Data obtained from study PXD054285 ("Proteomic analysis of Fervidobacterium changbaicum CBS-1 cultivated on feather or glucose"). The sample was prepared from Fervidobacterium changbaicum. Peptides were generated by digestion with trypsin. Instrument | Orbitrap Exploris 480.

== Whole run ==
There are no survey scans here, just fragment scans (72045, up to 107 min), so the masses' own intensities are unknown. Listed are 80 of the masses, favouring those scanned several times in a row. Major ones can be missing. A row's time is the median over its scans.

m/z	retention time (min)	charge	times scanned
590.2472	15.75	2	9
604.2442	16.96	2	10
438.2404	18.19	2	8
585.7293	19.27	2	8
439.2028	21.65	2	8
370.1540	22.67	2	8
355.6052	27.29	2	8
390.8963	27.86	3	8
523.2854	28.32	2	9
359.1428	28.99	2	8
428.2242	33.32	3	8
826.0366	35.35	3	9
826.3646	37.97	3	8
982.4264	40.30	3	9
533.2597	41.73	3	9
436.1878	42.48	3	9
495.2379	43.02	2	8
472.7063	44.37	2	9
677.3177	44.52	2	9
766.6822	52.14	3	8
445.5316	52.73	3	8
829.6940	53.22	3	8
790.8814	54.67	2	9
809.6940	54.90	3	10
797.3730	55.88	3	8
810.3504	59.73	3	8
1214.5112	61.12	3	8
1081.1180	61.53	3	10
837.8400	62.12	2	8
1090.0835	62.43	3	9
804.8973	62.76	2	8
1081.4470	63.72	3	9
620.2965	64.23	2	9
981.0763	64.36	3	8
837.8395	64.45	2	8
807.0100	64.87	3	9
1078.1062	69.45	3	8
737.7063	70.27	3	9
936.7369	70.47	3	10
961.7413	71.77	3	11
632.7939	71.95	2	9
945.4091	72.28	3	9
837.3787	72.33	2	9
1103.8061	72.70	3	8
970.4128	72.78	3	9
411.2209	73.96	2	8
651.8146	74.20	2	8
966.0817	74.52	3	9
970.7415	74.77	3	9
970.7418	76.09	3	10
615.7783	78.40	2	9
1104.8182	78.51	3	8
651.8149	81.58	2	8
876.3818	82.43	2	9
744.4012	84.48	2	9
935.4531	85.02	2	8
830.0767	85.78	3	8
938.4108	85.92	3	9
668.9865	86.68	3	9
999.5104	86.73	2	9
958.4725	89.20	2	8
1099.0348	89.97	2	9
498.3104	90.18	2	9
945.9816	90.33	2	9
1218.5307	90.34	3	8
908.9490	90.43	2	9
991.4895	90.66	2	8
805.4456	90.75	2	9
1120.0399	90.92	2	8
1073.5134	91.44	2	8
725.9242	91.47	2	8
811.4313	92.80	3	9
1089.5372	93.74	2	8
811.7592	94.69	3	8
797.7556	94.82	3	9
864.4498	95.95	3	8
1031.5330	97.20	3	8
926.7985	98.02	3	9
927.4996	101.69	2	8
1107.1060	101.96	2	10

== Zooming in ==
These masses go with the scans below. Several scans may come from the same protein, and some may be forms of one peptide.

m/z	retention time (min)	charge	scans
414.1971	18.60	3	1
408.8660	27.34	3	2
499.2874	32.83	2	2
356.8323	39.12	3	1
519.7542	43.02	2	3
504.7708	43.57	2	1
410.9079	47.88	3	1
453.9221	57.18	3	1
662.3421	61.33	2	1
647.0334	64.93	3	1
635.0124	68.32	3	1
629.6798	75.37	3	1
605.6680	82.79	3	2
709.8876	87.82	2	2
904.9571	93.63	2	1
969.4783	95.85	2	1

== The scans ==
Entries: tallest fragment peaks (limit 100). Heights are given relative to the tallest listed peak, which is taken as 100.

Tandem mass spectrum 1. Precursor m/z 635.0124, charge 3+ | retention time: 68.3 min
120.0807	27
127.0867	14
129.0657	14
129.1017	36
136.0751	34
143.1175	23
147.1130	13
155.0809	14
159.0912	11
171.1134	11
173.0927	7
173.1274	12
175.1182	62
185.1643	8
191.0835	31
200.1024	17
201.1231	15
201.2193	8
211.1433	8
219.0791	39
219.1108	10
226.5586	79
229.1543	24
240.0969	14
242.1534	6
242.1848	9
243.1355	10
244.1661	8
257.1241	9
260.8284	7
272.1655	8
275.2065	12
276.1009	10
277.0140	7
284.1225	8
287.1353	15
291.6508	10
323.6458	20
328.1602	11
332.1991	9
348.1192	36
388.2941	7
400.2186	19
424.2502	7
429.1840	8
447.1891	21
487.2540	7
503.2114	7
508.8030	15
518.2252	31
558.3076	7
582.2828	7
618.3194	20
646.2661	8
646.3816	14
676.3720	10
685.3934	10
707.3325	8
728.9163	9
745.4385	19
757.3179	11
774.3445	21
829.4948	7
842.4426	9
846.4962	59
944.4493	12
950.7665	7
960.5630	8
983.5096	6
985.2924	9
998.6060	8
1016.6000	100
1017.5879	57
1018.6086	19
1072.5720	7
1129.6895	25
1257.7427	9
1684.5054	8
Ion assignments:
y1 +K	147.11
y2 +K	275.21
y3 +L	388.29
y5 +EE	646.38
y6 +V	745.44
y7 +T	846.50
y9 +GI	1016.60
y9++	508.80
y10 +I	1129.69
y11 +Q	1257.74
y13++ +AQ	728.92
b2 +M[Oxidation]A	219.08
b3 +E	348.12
b4 +V	447.19
b5 +A	518.23
b7 +QQ	774.34
b9 +IG	944.45
y1-H2O	129.10
y9-H2O	998.61
b2-CH4SO	155.08
b3-CH4SO	284.12
b4-H2O	429.18
b7-NH3	757.32
a2	191.08
AQQ internal	328.16
Peptide: M[Oxidation]AEVAQQIGITVEELKK
Estimated probability: 99%
Lower-ranked matches: none

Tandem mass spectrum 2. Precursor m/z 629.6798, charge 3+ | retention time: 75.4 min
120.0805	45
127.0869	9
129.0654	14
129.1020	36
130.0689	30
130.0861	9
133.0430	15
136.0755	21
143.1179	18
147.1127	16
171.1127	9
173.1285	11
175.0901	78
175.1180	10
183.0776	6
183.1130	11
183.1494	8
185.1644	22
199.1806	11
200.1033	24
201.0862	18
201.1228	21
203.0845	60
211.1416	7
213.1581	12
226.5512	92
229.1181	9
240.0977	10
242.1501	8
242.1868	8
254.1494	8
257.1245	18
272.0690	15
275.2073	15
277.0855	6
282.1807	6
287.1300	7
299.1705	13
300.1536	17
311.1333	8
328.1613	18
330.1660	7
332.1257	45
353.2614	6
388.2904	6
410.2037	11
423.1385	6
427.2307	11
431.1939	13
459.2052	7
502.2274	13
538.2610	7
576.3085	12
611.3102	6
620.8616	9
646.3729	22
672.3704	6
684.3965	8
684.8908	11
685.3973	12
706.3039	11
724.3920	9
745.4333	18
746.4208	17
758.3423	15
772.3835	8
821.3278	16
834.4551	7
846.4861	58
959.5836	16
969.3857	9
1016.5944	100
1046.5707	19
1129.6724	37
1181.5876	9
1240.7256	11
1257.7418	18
Compared with scan 1, the neutral mass is about 16.00 Da lighter. Shared peaks include that scan's y2, y3, y5, y6, y7, y9, y10 and y11. Moved by the same mass: scan 1's b2 to 203.08, b3 to 332.13, b4 to 431.19, b5 to 502.23, b7 to 758.34.
Ion assignments:
y1 +K	147.11
y2 +K	275.21
y3 +L	388.29
y5 +EE	646.37
y6 +V	745.43
y7 +T	846.49
y8 +I	959.58
y9 +G	1016.59
y10 +I	1129.67
y11 +Q	1257.74
b2 +MA	203.08
b3 +E	332.13
b4 +V	431.19
b5 +A	502.23
b7 +QQ	758.34
y1-H2O	129.10
y1-NH3	130.09
y11-NH3	1240.73
y11-NH3++	620.86
y12-H2O++	684.40
y12-NH3++	684.89
y15-NH3++	834.46
a2	175.09
VA-CO internal	143.12
VA internal	171.11
TV-CO internal	173.13
AE-H2O internal	183.08
TV-H2O internal	183.11
AQ internal	200.10
AE internal	201.09
TV internal	201.12
EV internal	229.12
QI internal	242.15
LK internal	242.19
QQ internal	257.12
VAQ internal	299.17
AEV internal	300.15
AQQ internal	328.16
TVE internal	330.17
VAQQ internal	427.23
TVEE internal	459.21
y12-NH3++ isotope	685.40
Peptide: MAEVAQQIGITVEELKK
Estimated probability: 99%
Lower-ranked matches: none

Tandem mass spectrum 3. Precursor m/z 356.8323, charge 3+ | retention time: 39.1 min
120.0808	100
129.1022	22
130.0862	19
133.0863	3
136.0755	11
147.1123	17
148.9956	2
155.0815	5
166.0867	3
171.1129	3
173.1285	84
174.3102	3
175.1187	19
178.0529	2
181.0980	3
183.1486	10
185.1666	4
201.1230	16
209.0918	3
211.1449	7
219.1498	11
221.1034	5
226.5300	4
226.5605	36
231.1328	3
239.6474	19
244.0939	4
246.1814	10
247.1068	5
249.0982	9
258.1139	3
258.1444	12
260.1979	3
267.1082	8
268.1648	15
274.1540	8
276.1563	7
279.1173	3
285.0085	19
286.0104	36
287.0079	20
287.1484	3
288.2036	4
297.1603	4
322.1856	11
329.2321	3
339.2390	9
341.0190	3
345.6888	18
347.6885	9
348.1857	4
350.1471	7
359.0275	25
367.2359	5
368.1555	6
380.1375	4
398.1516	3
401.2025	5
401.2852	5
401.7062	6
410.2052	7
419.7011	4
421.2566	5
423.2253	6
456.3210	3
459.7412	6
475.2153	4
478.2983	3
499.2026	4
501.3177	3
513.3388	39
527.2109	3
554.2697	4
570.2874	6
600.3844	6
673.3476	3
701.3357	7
Ion assignments:
y1 +K	147.11
y2 +E	276.16
y3 +F	423.23
y4 +F	570.29
y5 +M	701.34
y6++ +H	419.70
b3 +TEH	368.16
b4 +M	499.20
y1-H2O	129.10
y1-NH3	130.09
y2-H2O	258.14
y7-H2O++	475.22
b3-H2O	350.15
EHM-H2O internal	380.14
EHM internal	398.15
imm F	120.08
Peptide: TEHMFFEK
Estimated probability: 99%
Lower-ranked matches: none

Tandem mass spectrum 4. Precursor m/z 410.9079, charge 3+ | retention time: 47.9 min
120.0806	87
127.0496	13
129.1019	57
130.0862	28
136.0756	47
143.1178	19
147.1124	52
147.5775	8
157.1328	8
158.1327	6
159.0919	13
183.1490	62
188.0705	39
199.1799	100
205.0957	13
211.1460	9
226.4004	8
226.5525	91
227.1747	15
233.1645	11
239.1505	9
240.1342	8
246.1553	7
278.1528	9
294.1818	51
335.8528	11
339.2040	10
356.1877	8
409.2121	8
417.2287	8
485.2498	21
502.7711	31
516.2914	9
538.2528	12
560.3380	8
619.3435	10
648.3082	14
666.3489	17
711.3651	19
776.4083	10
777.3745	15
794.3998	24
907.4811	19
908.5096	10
Ion assignments:
y1 +K	147.11
y2 +F	294.18
y3 +D	409.21
y4 +E	538.25
y5 +K	666.35
y6 +Q	794.40
y7 +L	907.48
y8++ +P	502.77
b2 +LL	227.17
y1-H2O	129.10
y1-NH3	130.09
y6-H2O	776.41
y6-NH3	777.37
a2	199.18
PLQ internal	339.20
PLQKED internal	711.37
imm F	120.08
Peptide: LLPLQKEDFK
Estimated probability: 99%
Lower-ranked matches: none

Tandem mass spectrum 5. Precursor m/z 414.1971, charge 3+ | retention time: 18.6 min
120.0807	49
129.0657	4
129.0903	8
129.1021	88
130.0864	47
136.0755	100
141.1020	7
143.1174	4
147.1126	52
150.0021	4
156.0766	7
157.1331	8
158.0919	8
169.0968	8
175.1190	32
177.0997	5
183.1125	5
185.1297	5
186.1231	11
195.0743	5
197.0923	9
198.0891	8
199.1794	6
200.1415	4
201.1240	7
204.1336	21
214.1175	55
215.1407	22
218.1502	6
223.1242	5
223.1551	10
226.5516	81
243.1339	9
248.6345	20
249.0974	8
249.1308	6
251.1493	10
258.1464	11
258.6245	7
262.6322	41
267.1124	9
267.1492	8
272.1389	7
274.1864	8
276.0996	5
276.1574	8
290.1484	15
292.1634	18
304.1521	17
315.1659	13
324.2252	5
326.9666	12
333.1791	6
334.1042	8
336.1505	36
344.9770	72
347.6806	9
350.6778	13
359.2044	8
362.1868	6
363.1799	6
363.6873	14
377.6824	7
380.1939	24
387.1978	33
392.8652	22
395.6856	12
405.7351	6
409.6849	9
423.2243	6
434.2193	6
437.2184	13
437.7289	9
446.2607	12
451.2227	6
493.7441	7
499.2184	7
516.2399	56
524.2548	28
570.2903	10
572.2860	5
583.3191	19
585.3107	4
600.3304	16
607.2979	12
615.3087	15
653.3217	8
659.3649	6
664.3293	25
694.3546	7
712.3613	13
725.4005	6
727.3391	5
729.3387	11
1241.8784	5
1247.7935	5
Against scan 3, the neutral mass is about 172.09 Da heavier. Recurring here: scan 3's y1, y2, y3 and y4.
Ion assignments:
y1 +K	147.11
y2 +E	276.16
y3 +F	423.22
y4 +F	570.29
b3 +RTE	387.20
b4 +H	524.25
b4++	262.63
b5++ +M[Oxidation]	336.15
b6++ +F	409.68
y1-H2O	129.10
y1-NH3	130.09
y2-H2O	258.15
b5-CH4SO	607.30
a3	359.20
p-CH4SO+++	392.87
imm F	120.08
Peptide: RTEHM[Oxidation]FFEK
Estimated probability: 99%
Lower-ranked matches: none

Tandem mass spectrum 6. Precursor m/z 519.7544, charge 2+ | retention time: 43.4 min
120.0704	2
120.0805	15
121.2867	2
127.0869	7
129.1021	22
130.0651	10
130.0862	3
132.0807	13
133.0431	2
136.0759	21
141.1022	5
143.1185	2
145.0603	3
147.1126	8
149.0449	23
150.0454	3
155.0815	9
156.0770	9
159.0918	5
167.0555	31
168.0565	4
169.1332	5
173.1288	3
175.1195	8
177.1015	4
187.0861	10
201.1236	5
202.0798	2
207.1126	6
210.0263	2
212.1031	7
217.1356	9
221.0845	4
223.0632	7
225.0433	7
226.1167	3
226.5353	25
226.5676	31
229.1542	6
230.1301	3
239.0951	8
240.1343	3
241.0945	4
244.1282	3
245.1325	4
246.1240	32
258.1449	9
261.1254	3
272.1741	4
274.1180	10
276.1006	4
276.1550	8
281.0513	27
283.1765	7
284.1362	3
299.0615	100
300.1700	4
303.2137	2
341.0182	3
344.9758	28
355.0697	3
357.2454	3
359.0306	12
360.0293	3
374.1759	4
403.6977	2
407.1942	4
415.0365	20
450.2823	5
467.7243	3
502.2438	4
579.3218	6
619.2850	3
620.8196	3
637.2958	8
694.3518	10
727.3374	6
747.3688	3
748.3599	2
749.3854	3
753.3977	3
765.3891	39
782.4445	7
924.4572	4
Ion assignments:
y1 +K	147.11
y2 +R	303.21
y3 +F	450.28
y4 +E	579.32
y5 +D	694.35
y6 +A	765.39
b2 +SW	274.12
y1-H2O	129.10
y1-NH3	130.09
y6-NH3	748.36
y7-NH3++	467.72
a2	246.12
imm F	120.08
imm W	159.09
Peptide: SWADEFRK
Estimated probability: 95%
Lower-ranked matches: none

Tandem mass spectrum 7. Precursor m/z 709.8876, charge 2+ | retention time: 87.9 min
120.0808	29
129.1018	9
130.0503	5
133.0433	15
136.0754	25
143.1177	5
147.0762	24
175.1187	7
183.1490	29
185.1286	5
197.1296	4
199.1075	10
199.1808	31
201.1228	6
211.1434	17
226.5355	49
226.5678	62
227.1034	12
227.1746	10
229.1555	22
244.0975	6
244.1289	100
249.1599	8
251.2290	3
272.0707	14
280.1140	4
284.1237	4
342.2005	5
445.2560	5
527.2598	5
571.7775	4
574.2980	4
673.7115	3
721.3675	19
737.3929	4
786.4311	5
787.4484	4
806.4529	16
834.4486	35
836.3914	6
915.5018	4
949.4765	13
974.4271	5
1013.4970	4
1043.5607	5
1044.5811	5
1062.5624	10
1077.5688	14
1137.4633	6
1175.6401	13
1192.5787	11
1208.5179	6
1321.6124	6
Ion assignments:
y1 +Q	147.08
y2 +P	244.13
y9	1077.57
y10 +D	1192.58
b2 +LI	227.17
b3 +D	342.20
b8	915.50
b9 +F	1062.56
b10 +L	1175.64
y1-NH3	130.05
y2-NH3	227.10
a2	199.18
PPLH internal	445.26
LHEF internal	527.26
PPLHE internal	574.30
PPLHEF internal	721.37
PLHEFL internal	737.39
imm F	120.08
Peptide: LIDPPLHEFLPQ
Estimated probability: 99%
Lower-ranked matches: none

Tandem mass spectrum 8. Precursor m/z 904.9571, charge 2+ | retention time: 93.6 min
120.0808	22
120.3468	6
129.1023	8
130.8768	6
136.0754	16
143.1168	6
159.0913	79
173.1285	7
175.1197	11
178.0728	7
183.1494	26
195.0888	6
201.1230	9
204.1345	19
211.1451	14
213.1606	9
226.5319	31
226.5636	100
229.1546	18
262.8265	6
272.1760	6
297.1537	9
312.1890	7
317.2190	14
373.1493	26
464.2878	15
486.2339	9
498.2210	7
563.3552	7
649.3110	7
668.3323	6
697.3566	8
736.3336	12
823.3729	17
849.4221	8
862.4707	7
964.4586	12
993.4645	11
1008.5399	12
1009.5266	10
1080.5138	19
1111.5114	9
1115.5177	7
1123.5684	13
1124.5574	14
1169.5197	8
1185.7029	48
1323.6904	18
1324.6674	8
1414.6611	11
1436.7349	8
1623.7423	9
Ion assignments:
y2 +GK	204.13
y3 +L	317.22
y4 +F	464.29
y5 +V	563.36
y10	1008.54
y11 +D	1123.57
y13 +SI	1323.69
b3 +GEW	373.15
b4 +L	486.23
y1-H2O	129.10
b6-H2O	668.33
imm F	120.08
imm W	159.09
Peptide: GEWLSIDGTTGEVFLGK
Estimated probability: 99%
Lower-ranked matches: none

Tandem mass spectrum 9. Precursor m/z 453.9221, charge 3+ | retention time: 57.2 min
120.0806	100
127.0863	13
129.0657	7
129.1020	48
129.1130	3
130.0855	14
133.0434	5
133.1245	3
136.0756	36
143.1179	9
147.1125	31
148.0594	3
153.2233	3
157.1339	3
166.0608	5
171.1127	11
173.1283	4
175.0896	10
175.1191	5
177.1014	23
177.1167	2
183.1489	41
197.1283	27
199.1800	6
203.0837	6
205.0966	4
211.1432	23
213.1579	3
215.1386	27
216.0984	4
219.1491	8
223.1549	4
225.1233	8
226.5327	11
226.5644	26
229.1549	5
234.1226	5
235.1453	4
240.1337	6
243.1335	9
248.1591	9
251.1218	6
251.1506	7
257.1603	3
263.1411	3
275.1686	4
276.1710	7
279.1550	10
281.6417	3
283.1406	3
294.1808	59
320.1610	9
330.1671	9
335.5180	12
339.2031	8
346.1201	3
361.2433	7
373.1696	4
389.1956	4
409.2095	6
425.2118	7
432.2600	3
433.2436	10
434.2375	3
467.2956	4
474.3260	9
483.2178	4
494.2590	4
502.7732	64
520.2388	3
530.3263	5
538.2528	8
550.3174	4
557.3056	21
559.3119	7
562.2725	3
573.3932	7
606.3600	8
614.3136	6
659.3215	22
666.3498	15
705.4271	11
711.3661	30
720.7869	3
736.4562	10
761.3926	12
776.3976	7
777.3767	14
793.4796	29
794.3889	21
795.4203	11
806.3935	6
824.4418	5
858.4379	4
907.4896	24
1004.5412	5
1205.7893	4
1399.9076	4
Against scan 4, the neutral mass is about 129.04 Da heavier. Shared peaks include that scan's y1, y2, y3, y4, y5, y7 and y8++.
Ion assignments:
y1 +K	147.11
y2 +F	294.18
y3 +D	409.21
y4 +E	538.25
y5 +K	666.35
y7 +LQ	907.49
y8 +P	1004.54
y8++	502.77
y8+++	335.52
y9++ +L	559.31
b2 +EL	243.13
y1-H2O	129.10
y1-NH3	130.09
y2-H2O	276.17
y4-H2O	520.24
y6-H2O	776.40
y6-NH3	777.38
y6-NH3++	389.20
y8-NH3++	494.26
y9-H2O++	550.32
b2-H2O	225.12
a2	215.14
PLQ internal	339.20
KED internal	373.17
PLQK internal	467.30
PLQKED internal	711.37
imm F	120.08
Peptide: ELLPLQKEDFK
Estimated probability: 99%
Lower-ranked matches: none

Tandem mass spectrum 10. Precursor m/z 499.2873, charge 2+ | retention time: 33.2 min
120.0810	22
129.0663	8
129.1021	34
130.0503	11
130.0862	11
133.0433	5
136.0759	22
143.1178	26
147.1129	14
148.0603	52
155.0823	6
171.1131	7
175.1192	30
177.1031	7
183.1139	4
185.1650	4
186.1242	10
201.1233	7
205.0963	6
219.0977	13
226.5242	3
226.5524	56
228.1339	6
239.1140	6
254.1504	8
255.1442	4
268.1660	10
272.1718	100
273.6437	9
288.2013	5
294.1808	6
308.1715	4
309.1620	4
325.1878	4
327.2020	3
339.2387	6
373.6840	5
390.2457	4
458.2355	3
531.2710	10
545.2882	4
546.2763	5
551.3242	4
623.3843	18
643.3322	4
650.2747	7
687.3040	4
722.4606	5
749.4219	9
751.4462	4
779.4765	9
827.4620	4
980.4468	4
Ion assignments:
y1 +E	148.06
y2 +A	219.10
y6	545.29
y9 +GKP	827.46
b2 +GL	171.11
b3 +G	228.13
b7	623.38
b8 +V	722.46
b9 +G	779.48
b9++	390.25
y1-H2O	130.05
b6-NH3++	254.15
a2	143.12
PAV internal	268.17
AVVG internal	327.20
Peptide: GLGKPAVVGAE
Estimated probability: 99%
Lower-ranked matches: none

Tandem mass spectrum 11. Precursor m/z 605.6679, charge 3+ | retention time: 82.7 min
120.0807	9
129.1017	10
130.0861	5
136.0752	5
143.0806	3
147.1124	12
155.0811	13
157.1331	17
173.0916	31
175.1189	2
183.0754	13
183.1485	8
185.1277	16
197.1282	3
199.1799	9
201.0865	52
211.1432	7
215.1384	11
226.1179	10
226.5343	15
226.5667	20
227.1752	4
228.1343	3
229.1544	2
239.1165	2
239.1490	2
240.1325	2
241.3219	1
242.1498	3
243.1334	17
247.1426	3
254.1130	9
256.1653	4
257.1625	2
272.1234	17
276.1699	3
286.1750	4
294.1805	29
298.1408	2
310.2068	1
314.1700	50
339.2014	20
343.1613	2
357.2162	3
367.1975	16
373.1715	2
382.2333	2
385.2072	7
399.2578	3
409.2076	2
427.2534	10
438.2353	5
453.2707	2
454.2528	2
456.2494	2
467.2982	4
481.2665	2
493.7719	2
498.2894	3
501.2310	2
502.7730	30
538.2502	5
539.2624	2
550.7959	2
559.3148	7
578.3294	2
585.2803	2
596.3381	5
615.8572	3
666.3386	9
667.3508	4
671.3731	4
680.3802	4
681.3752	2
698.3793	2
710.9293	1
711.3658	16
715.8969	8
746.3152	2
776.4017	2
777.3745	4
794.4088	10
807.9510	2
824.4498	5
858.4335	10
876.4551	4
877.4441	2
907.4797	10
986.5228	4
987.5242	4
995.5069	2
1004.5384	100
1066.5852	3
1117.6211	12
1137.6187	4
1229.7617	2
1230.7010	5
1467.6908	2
Compared with scan 9, this peptide measures about 455.24 Da heavier. Recurring here: scan 9's y2, y3, y4, y5, y7, y8, y8++ and y9++.
Ion assignments:
y1 +K	147.11
y2 +F	294.18
y3 +D	409.21
y4 +E	538.25
y5 +K	666.34
y6 +Q	794.41
y7 +L	907.48
y8 +P	1004.54
y8++	502.77
y9 +L	1117.62
y9++	559.31
y10 +L	1230.70
y10++	615.86
y11++ +E	680.38
y12++ +A	715.90
y14++ +AL	807.95
b2 +EA	201.09
b3 +A	272.12
b4 +L	385.21
y1-H2O	129.10
y1-NH3	130.09
y2-H2O	276.17
y6-NH3	777.37
y8-H2O	986.52
y8-H2O++	493.77
y9-NH3++	550.80
y11-H2O++	671.37
b2-H2O	183.08
b3-H2O	254.11
b4-H2O	367.20
b5-H2O	438.24
a2	173.09
AA internal	143.08
AL-CO internal	157.13
LP-CO internal	183.15
AL internal	185.13
LL-CO internal	199.18
LP internal	211.14
EL-CO internal	215.14
LL internal	227.18
LQ internal	242.15
EL internal	243.13
AAL internal	256.17
QK internal	257.16
LAE internal	314.17
PLQ internal	339.20
KED internal	373.17
LAEL internal	427.25
ELLP internal	453.27
PLQK internal	467.30
QKED internal	501.23
PLQKE internal	596.34
PLQKED internal	711.37
imm F	120.08
y8-H2O isotope	987.52
Peptide: EAALAELLPLQKEDFK
Estimated probability: 99%
Lower-ranked matches: none

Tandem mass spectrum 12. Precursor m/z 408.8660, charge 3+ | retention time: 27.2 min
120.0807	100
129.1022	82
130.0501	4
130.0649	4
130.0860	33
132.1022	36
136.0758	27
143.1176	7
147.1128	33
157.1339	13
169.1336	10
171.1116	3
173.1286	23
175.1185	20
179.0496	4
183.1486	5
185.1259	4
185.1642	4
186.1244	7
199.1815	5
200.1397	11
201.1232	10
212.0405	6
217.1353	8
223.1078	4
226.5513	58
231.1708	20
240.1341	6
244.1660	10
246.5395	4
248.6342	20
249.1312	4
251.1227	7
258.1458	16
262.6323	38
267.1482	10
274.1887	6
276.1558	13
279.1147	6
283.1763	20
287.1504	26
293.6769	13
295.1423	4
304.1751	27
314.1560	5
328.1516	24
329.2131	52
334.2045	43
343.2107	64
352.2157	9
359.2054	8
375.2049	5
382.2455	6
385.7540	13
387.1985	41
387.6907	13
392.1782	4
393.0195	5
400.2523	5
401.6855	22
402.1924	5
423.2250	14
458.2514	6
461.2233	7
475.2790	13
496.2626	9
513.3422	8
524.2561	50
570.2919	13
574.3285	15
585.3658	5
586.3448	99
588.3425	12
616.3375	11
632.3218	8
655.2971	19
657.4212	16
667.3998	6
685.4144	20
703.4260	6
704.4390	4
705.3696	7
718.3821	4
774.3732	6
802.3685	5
Compared with scan 5, this peptide measures about 15.99 Da lighter. Shared peaks include scan 5's b3, b4, b4++, y1, y2, y3 and y4. Shifted by that mass, divided by the ion's charge: scan 5's b5++ to 328.15, b6++ to 401.69.
Ion assignments:
y1 +K	147.11
y2 +E	276.16
y3 +F	423.23
y4 +F	570.29
b3 +RTE	387.20
b4 +H	524.26
b4++	262.63
b5 +M	655.30
b5++	328.15
b6 +F	802.37
b6++	401.69
y1-H2O	129.10
y1-NH3	130.09
y2-H2O	258.15
a3	359.21
a4	496.26
a6	774.37
imm F	120.08
Peptide: RTEHMFFEK
Estimated probability: 99%
Lower-ranked matches: none

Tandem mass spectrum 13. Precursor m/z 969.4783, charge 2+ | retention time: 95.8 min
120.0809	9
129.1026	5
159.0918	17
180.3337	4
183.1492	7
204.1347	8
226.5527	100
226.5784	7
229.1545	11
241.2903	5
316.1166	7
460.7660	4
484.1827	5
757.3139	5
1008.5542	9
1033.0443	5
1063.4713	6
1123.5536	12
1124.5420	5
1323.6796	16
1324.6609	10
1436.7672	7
Compared with scan 8, this peptide measures about 129.04 Da heavier. Shared peaks include that scan's y2, y10, y11 and y13.
Ion assignments:
y2 +GK	204.13
y10	1008.55
y11 +D	1123.55
y13 +SI	1323.68
y14 +L	1436.77
b3 +EGE	316.12
y1-H2O	129.10
b4-H2O	484.18
imm F	120.08
imm W	159.09
Peptide: EGEWLSIDGTTGEVFLGK
Estimated probability: 90%
Lower-ranked matches: none

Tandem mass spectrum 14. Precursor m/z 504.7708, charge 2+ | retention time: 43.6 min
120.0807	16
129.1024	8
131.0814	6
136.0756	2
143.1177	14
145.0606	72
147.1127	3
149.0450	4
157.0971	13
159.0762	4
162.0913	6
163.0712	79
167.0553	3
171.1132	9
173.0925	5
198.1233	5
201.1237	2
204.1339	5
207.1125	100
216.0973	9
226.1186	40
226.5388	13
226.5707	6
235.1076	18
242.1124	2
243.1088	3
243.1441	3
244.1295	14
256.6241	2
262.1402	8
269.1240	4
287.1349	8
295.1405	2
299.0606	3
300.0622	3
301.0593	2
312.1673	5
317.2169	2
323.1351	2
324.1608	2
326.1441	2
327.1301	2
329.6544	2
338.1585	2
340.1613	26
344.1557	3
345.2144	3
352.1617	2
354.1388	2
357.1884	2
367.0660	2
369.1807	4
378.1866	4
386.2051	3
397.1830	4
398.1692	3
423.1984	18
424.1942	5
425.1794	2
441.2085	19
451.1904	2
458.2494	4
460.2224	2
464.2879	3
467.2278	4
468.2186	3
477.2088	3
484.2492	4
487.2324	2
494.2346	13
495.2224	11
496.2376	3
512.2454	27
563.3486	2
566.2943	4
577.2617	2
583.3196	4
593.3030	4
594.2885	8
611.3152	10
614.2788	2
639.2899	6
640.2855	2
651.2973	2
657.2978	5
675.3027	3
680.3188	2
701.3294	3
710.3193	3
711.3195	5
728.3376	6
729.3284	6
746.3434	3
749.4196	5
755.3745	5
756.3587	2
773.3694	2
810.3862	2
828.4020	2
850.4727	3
Relative to scan 8, the neutral mass is about 800.37 Da lighter. Recurring here: that scan's y2, y3, y4 and y5.
Ion assignments:
y1 +K	147.11
y2 +G	204.13
y3 +L	317.22
y4 +F	464.29
y5 +V	563.35
y7 +GE	749.42
y8 +T	850.47
b2 +GT	159.08
y1-H2O	129.10
b3-H2O	242.11
a2	131.08
imm F	120.08
Peptide: GTTGEVFLGK
Estimated probability: 80%
Lower-ranked matches: something else - 20%

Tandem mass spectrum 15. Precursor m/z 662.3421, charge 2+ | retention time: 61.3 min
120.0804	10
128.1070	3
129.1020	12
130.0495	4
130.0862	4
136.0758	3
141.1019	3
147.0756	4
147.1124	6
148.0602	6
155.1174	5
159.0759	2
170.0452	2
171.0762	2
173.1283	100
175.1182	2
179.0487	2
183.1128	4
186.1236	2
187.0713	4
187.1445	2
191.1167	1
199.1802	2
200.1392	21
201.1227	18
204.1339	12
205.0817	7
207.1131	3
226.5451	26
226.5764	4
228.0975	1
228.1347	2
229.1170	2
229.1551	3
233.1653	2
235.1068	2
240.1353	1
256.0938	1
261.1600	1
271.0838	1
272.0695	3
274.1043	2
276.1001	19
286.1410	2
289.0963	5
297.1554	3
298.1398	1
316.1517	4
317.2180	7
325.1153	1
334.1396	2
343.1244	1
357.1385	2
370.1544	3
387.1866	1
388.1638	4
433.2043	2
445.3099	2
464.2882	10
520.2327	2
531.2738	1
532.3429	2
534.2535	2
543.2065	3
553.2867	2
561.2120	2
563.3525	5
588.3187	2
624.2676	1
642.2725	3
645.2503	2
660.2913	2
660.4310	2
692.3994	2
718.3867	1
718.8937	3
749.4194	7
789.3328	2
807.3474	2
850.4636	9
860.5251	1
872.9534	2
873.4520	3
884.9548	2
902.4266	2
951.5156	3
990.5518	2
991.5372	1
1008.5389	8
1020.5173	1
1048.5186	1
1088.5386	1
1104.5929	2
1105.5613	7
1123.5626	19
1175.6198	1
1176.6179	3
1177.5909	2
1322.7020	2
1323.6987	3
Compared with scan 8, this peptide measures about 485.23 Da lighter. Recurring here: that scan's y2, y3, y4, y5, y10 and y11.
Ion assignments:
y1 +K	147.11
y2 +G	204.13
y3 +L	317.22
y4 +F	464.29
y5 +V	563.35
y6 +E	692.40
y7 +G	749.42
y8 +T	850.46
y9 +T	951.52
y10 +G	1008.54
y11 +D	1123.56
b2 +SI	201.12
b3 +D	316.15
b12	1177.59
y1-H2O	129.10
y1-NH3	130.09
y2-H2O	186.12
y11-H2O	1105.56
y11-H2O++	553.29
b2-H2O	183.11
b3-H2O	298.14
a2	173.13
GT internal	159.08
GE internal	187.07
ID internal	229.12
FL-CO internal	233.17
DGT-H2O internal	256.09
FL internal	261.16
DGT internal	274.10
IDG internal	286.14
IDGT internal	387.19
imm F	120.08
Peptide: SIDGTTGEVFLGK
Estimated probability: 99%
Lower-ranked matches: none

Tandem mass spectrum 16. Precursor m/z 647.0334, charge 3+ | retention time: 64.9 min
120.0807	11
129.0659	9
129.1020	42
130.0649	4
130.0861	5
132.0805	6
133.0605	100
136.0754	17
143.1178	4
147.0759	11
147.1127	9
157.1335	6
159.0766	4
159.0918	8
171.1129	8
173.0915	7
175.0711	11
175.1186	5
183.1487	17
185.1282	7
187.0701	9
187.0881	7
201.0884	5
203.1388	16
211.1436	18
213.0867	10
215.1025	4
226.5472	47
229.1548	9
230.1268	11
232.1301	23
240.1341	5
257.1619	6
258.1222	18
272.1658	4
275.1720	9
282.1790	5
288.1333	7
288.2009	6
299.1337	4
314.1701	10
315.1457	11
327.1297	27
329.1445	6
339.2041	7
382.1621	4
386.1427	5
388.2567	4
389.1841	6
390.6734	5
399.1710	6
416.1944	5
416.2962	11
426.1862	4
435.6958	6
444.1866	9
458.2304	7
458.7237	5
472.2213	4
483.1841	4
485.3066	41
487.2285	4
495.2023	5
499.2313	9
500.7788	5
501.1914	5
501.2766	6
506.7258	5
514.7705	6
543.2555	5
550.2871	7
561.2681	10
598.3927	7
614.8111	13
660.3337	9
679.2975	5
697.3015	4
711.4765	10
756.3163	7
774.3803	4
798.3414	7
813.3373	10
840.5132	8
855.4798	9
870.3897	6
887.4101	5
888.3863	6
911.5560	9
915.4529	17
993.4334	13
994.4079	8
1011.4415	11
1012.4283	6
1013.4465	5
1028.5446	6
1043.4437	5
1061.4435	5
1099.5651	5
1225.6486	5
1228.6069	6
Ion assignments:
y1 +K	147.11
y2 +Q	275.17
y3 +L	388.26
y4 +P	485.31
y5 +L	598.39
y6 +L	711.48
y7 +E	840.51
y8 +A	911.56
y15++	855.48
b8	915.45
b8++	458.23
b9 +L	1028.54
b9++	514.77
b10 +A	1099.57
b10++	550.29
b11 +E	1228.61
b11++	614.81
y1-H2O	129.10
y1-NH3	130.09
y2-H2O	257.16
Peptide: TKEEREAALAELLPLQK
Estimated probability: 99%
Lower-ranked matches: none

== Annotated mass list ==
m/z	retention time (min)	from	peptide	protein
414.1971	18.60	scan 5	RTEHM[Oxidation]FFEK	Pyruvate, phosphate dikinase (A0ABX5QQD2)
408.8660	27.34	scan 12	RTEHMFFEK	Pyruvate, phosphate dikinase (A0ABX5QQD2)
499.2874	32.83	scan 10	GLGKPAVVGAE	Pyruvate, phosphate dikinase (A0ABX5QQD2)
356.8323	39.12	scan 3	TEHMFFEK	Pyruvate, phosphate dikinase (A0ABX5QQD2)
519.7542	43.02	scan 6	SWADEFRK	Pyruvate, phosphate dikinase (A0ABX5QQD2)
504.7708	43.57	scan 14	GTTGEVFLGK (uncertain)	Pyruvate, phosphate dikinase (A0ABX5QQD2), if the peptide is right
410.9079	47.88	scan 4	LLPLQKEDFK	Pyruvate, phosphate dikinase (A0ABX5QQD2)
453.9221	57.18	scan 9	ELLPLQKEDFK	Pyruvate, phosphate dikinase (A0ABX5QQD2)
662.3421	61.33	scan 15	SIDGTTGEVFLGK	Pyruvate, phosphate dikinase (A0ABX5QQD2)
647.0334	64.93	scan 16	TKEEREAALAELLPLQK	Pyruvate, phosphate dikinase (A0ABX5QQD2)
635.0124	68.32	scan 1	M[Oxidation]AEVAQQIGITVEELKK	Pyruvate, phosphate dikinase (A0ABX5QQD2)
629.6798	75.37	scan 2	MAEVAQQIGITVEELKK	Pyruvate, phosphate dikinase (A0ABX5QQD2)
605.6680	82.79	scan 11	EAALAELLPLQKEDFK	Pyruvate, phosphate dikinase (A0ABX5QQD2)
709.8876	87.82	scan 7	LIDPPLHEFLPQ	Pyruvate, phosphate dikinase (A0ABX5QQD2)
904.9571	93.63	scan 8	GEWLSIDGTTGEVFLGK	Pyruvate, phosphate dikinase (A0ABX5QQD2)
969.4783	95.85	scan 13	EGEWLSIDGTTGEVFLGK	Pyruvate, phosphate dikinase (A0ABX5QQD2)

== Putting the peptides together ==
- Scans 1, 2, 3, 4, 5, 6, 7, 8, 9, 10, 11, 12, 13, 15 and 16: 13 peptides of Pyruvate, phosphate dikinase (CBS1_01605, A0ABX5QQD2). These scans cover residues 467-477, 497-514, 532-539, 567-575, 589-609, 624-635 and 640-656 of its 881 residues. Scan 14 may belong here too.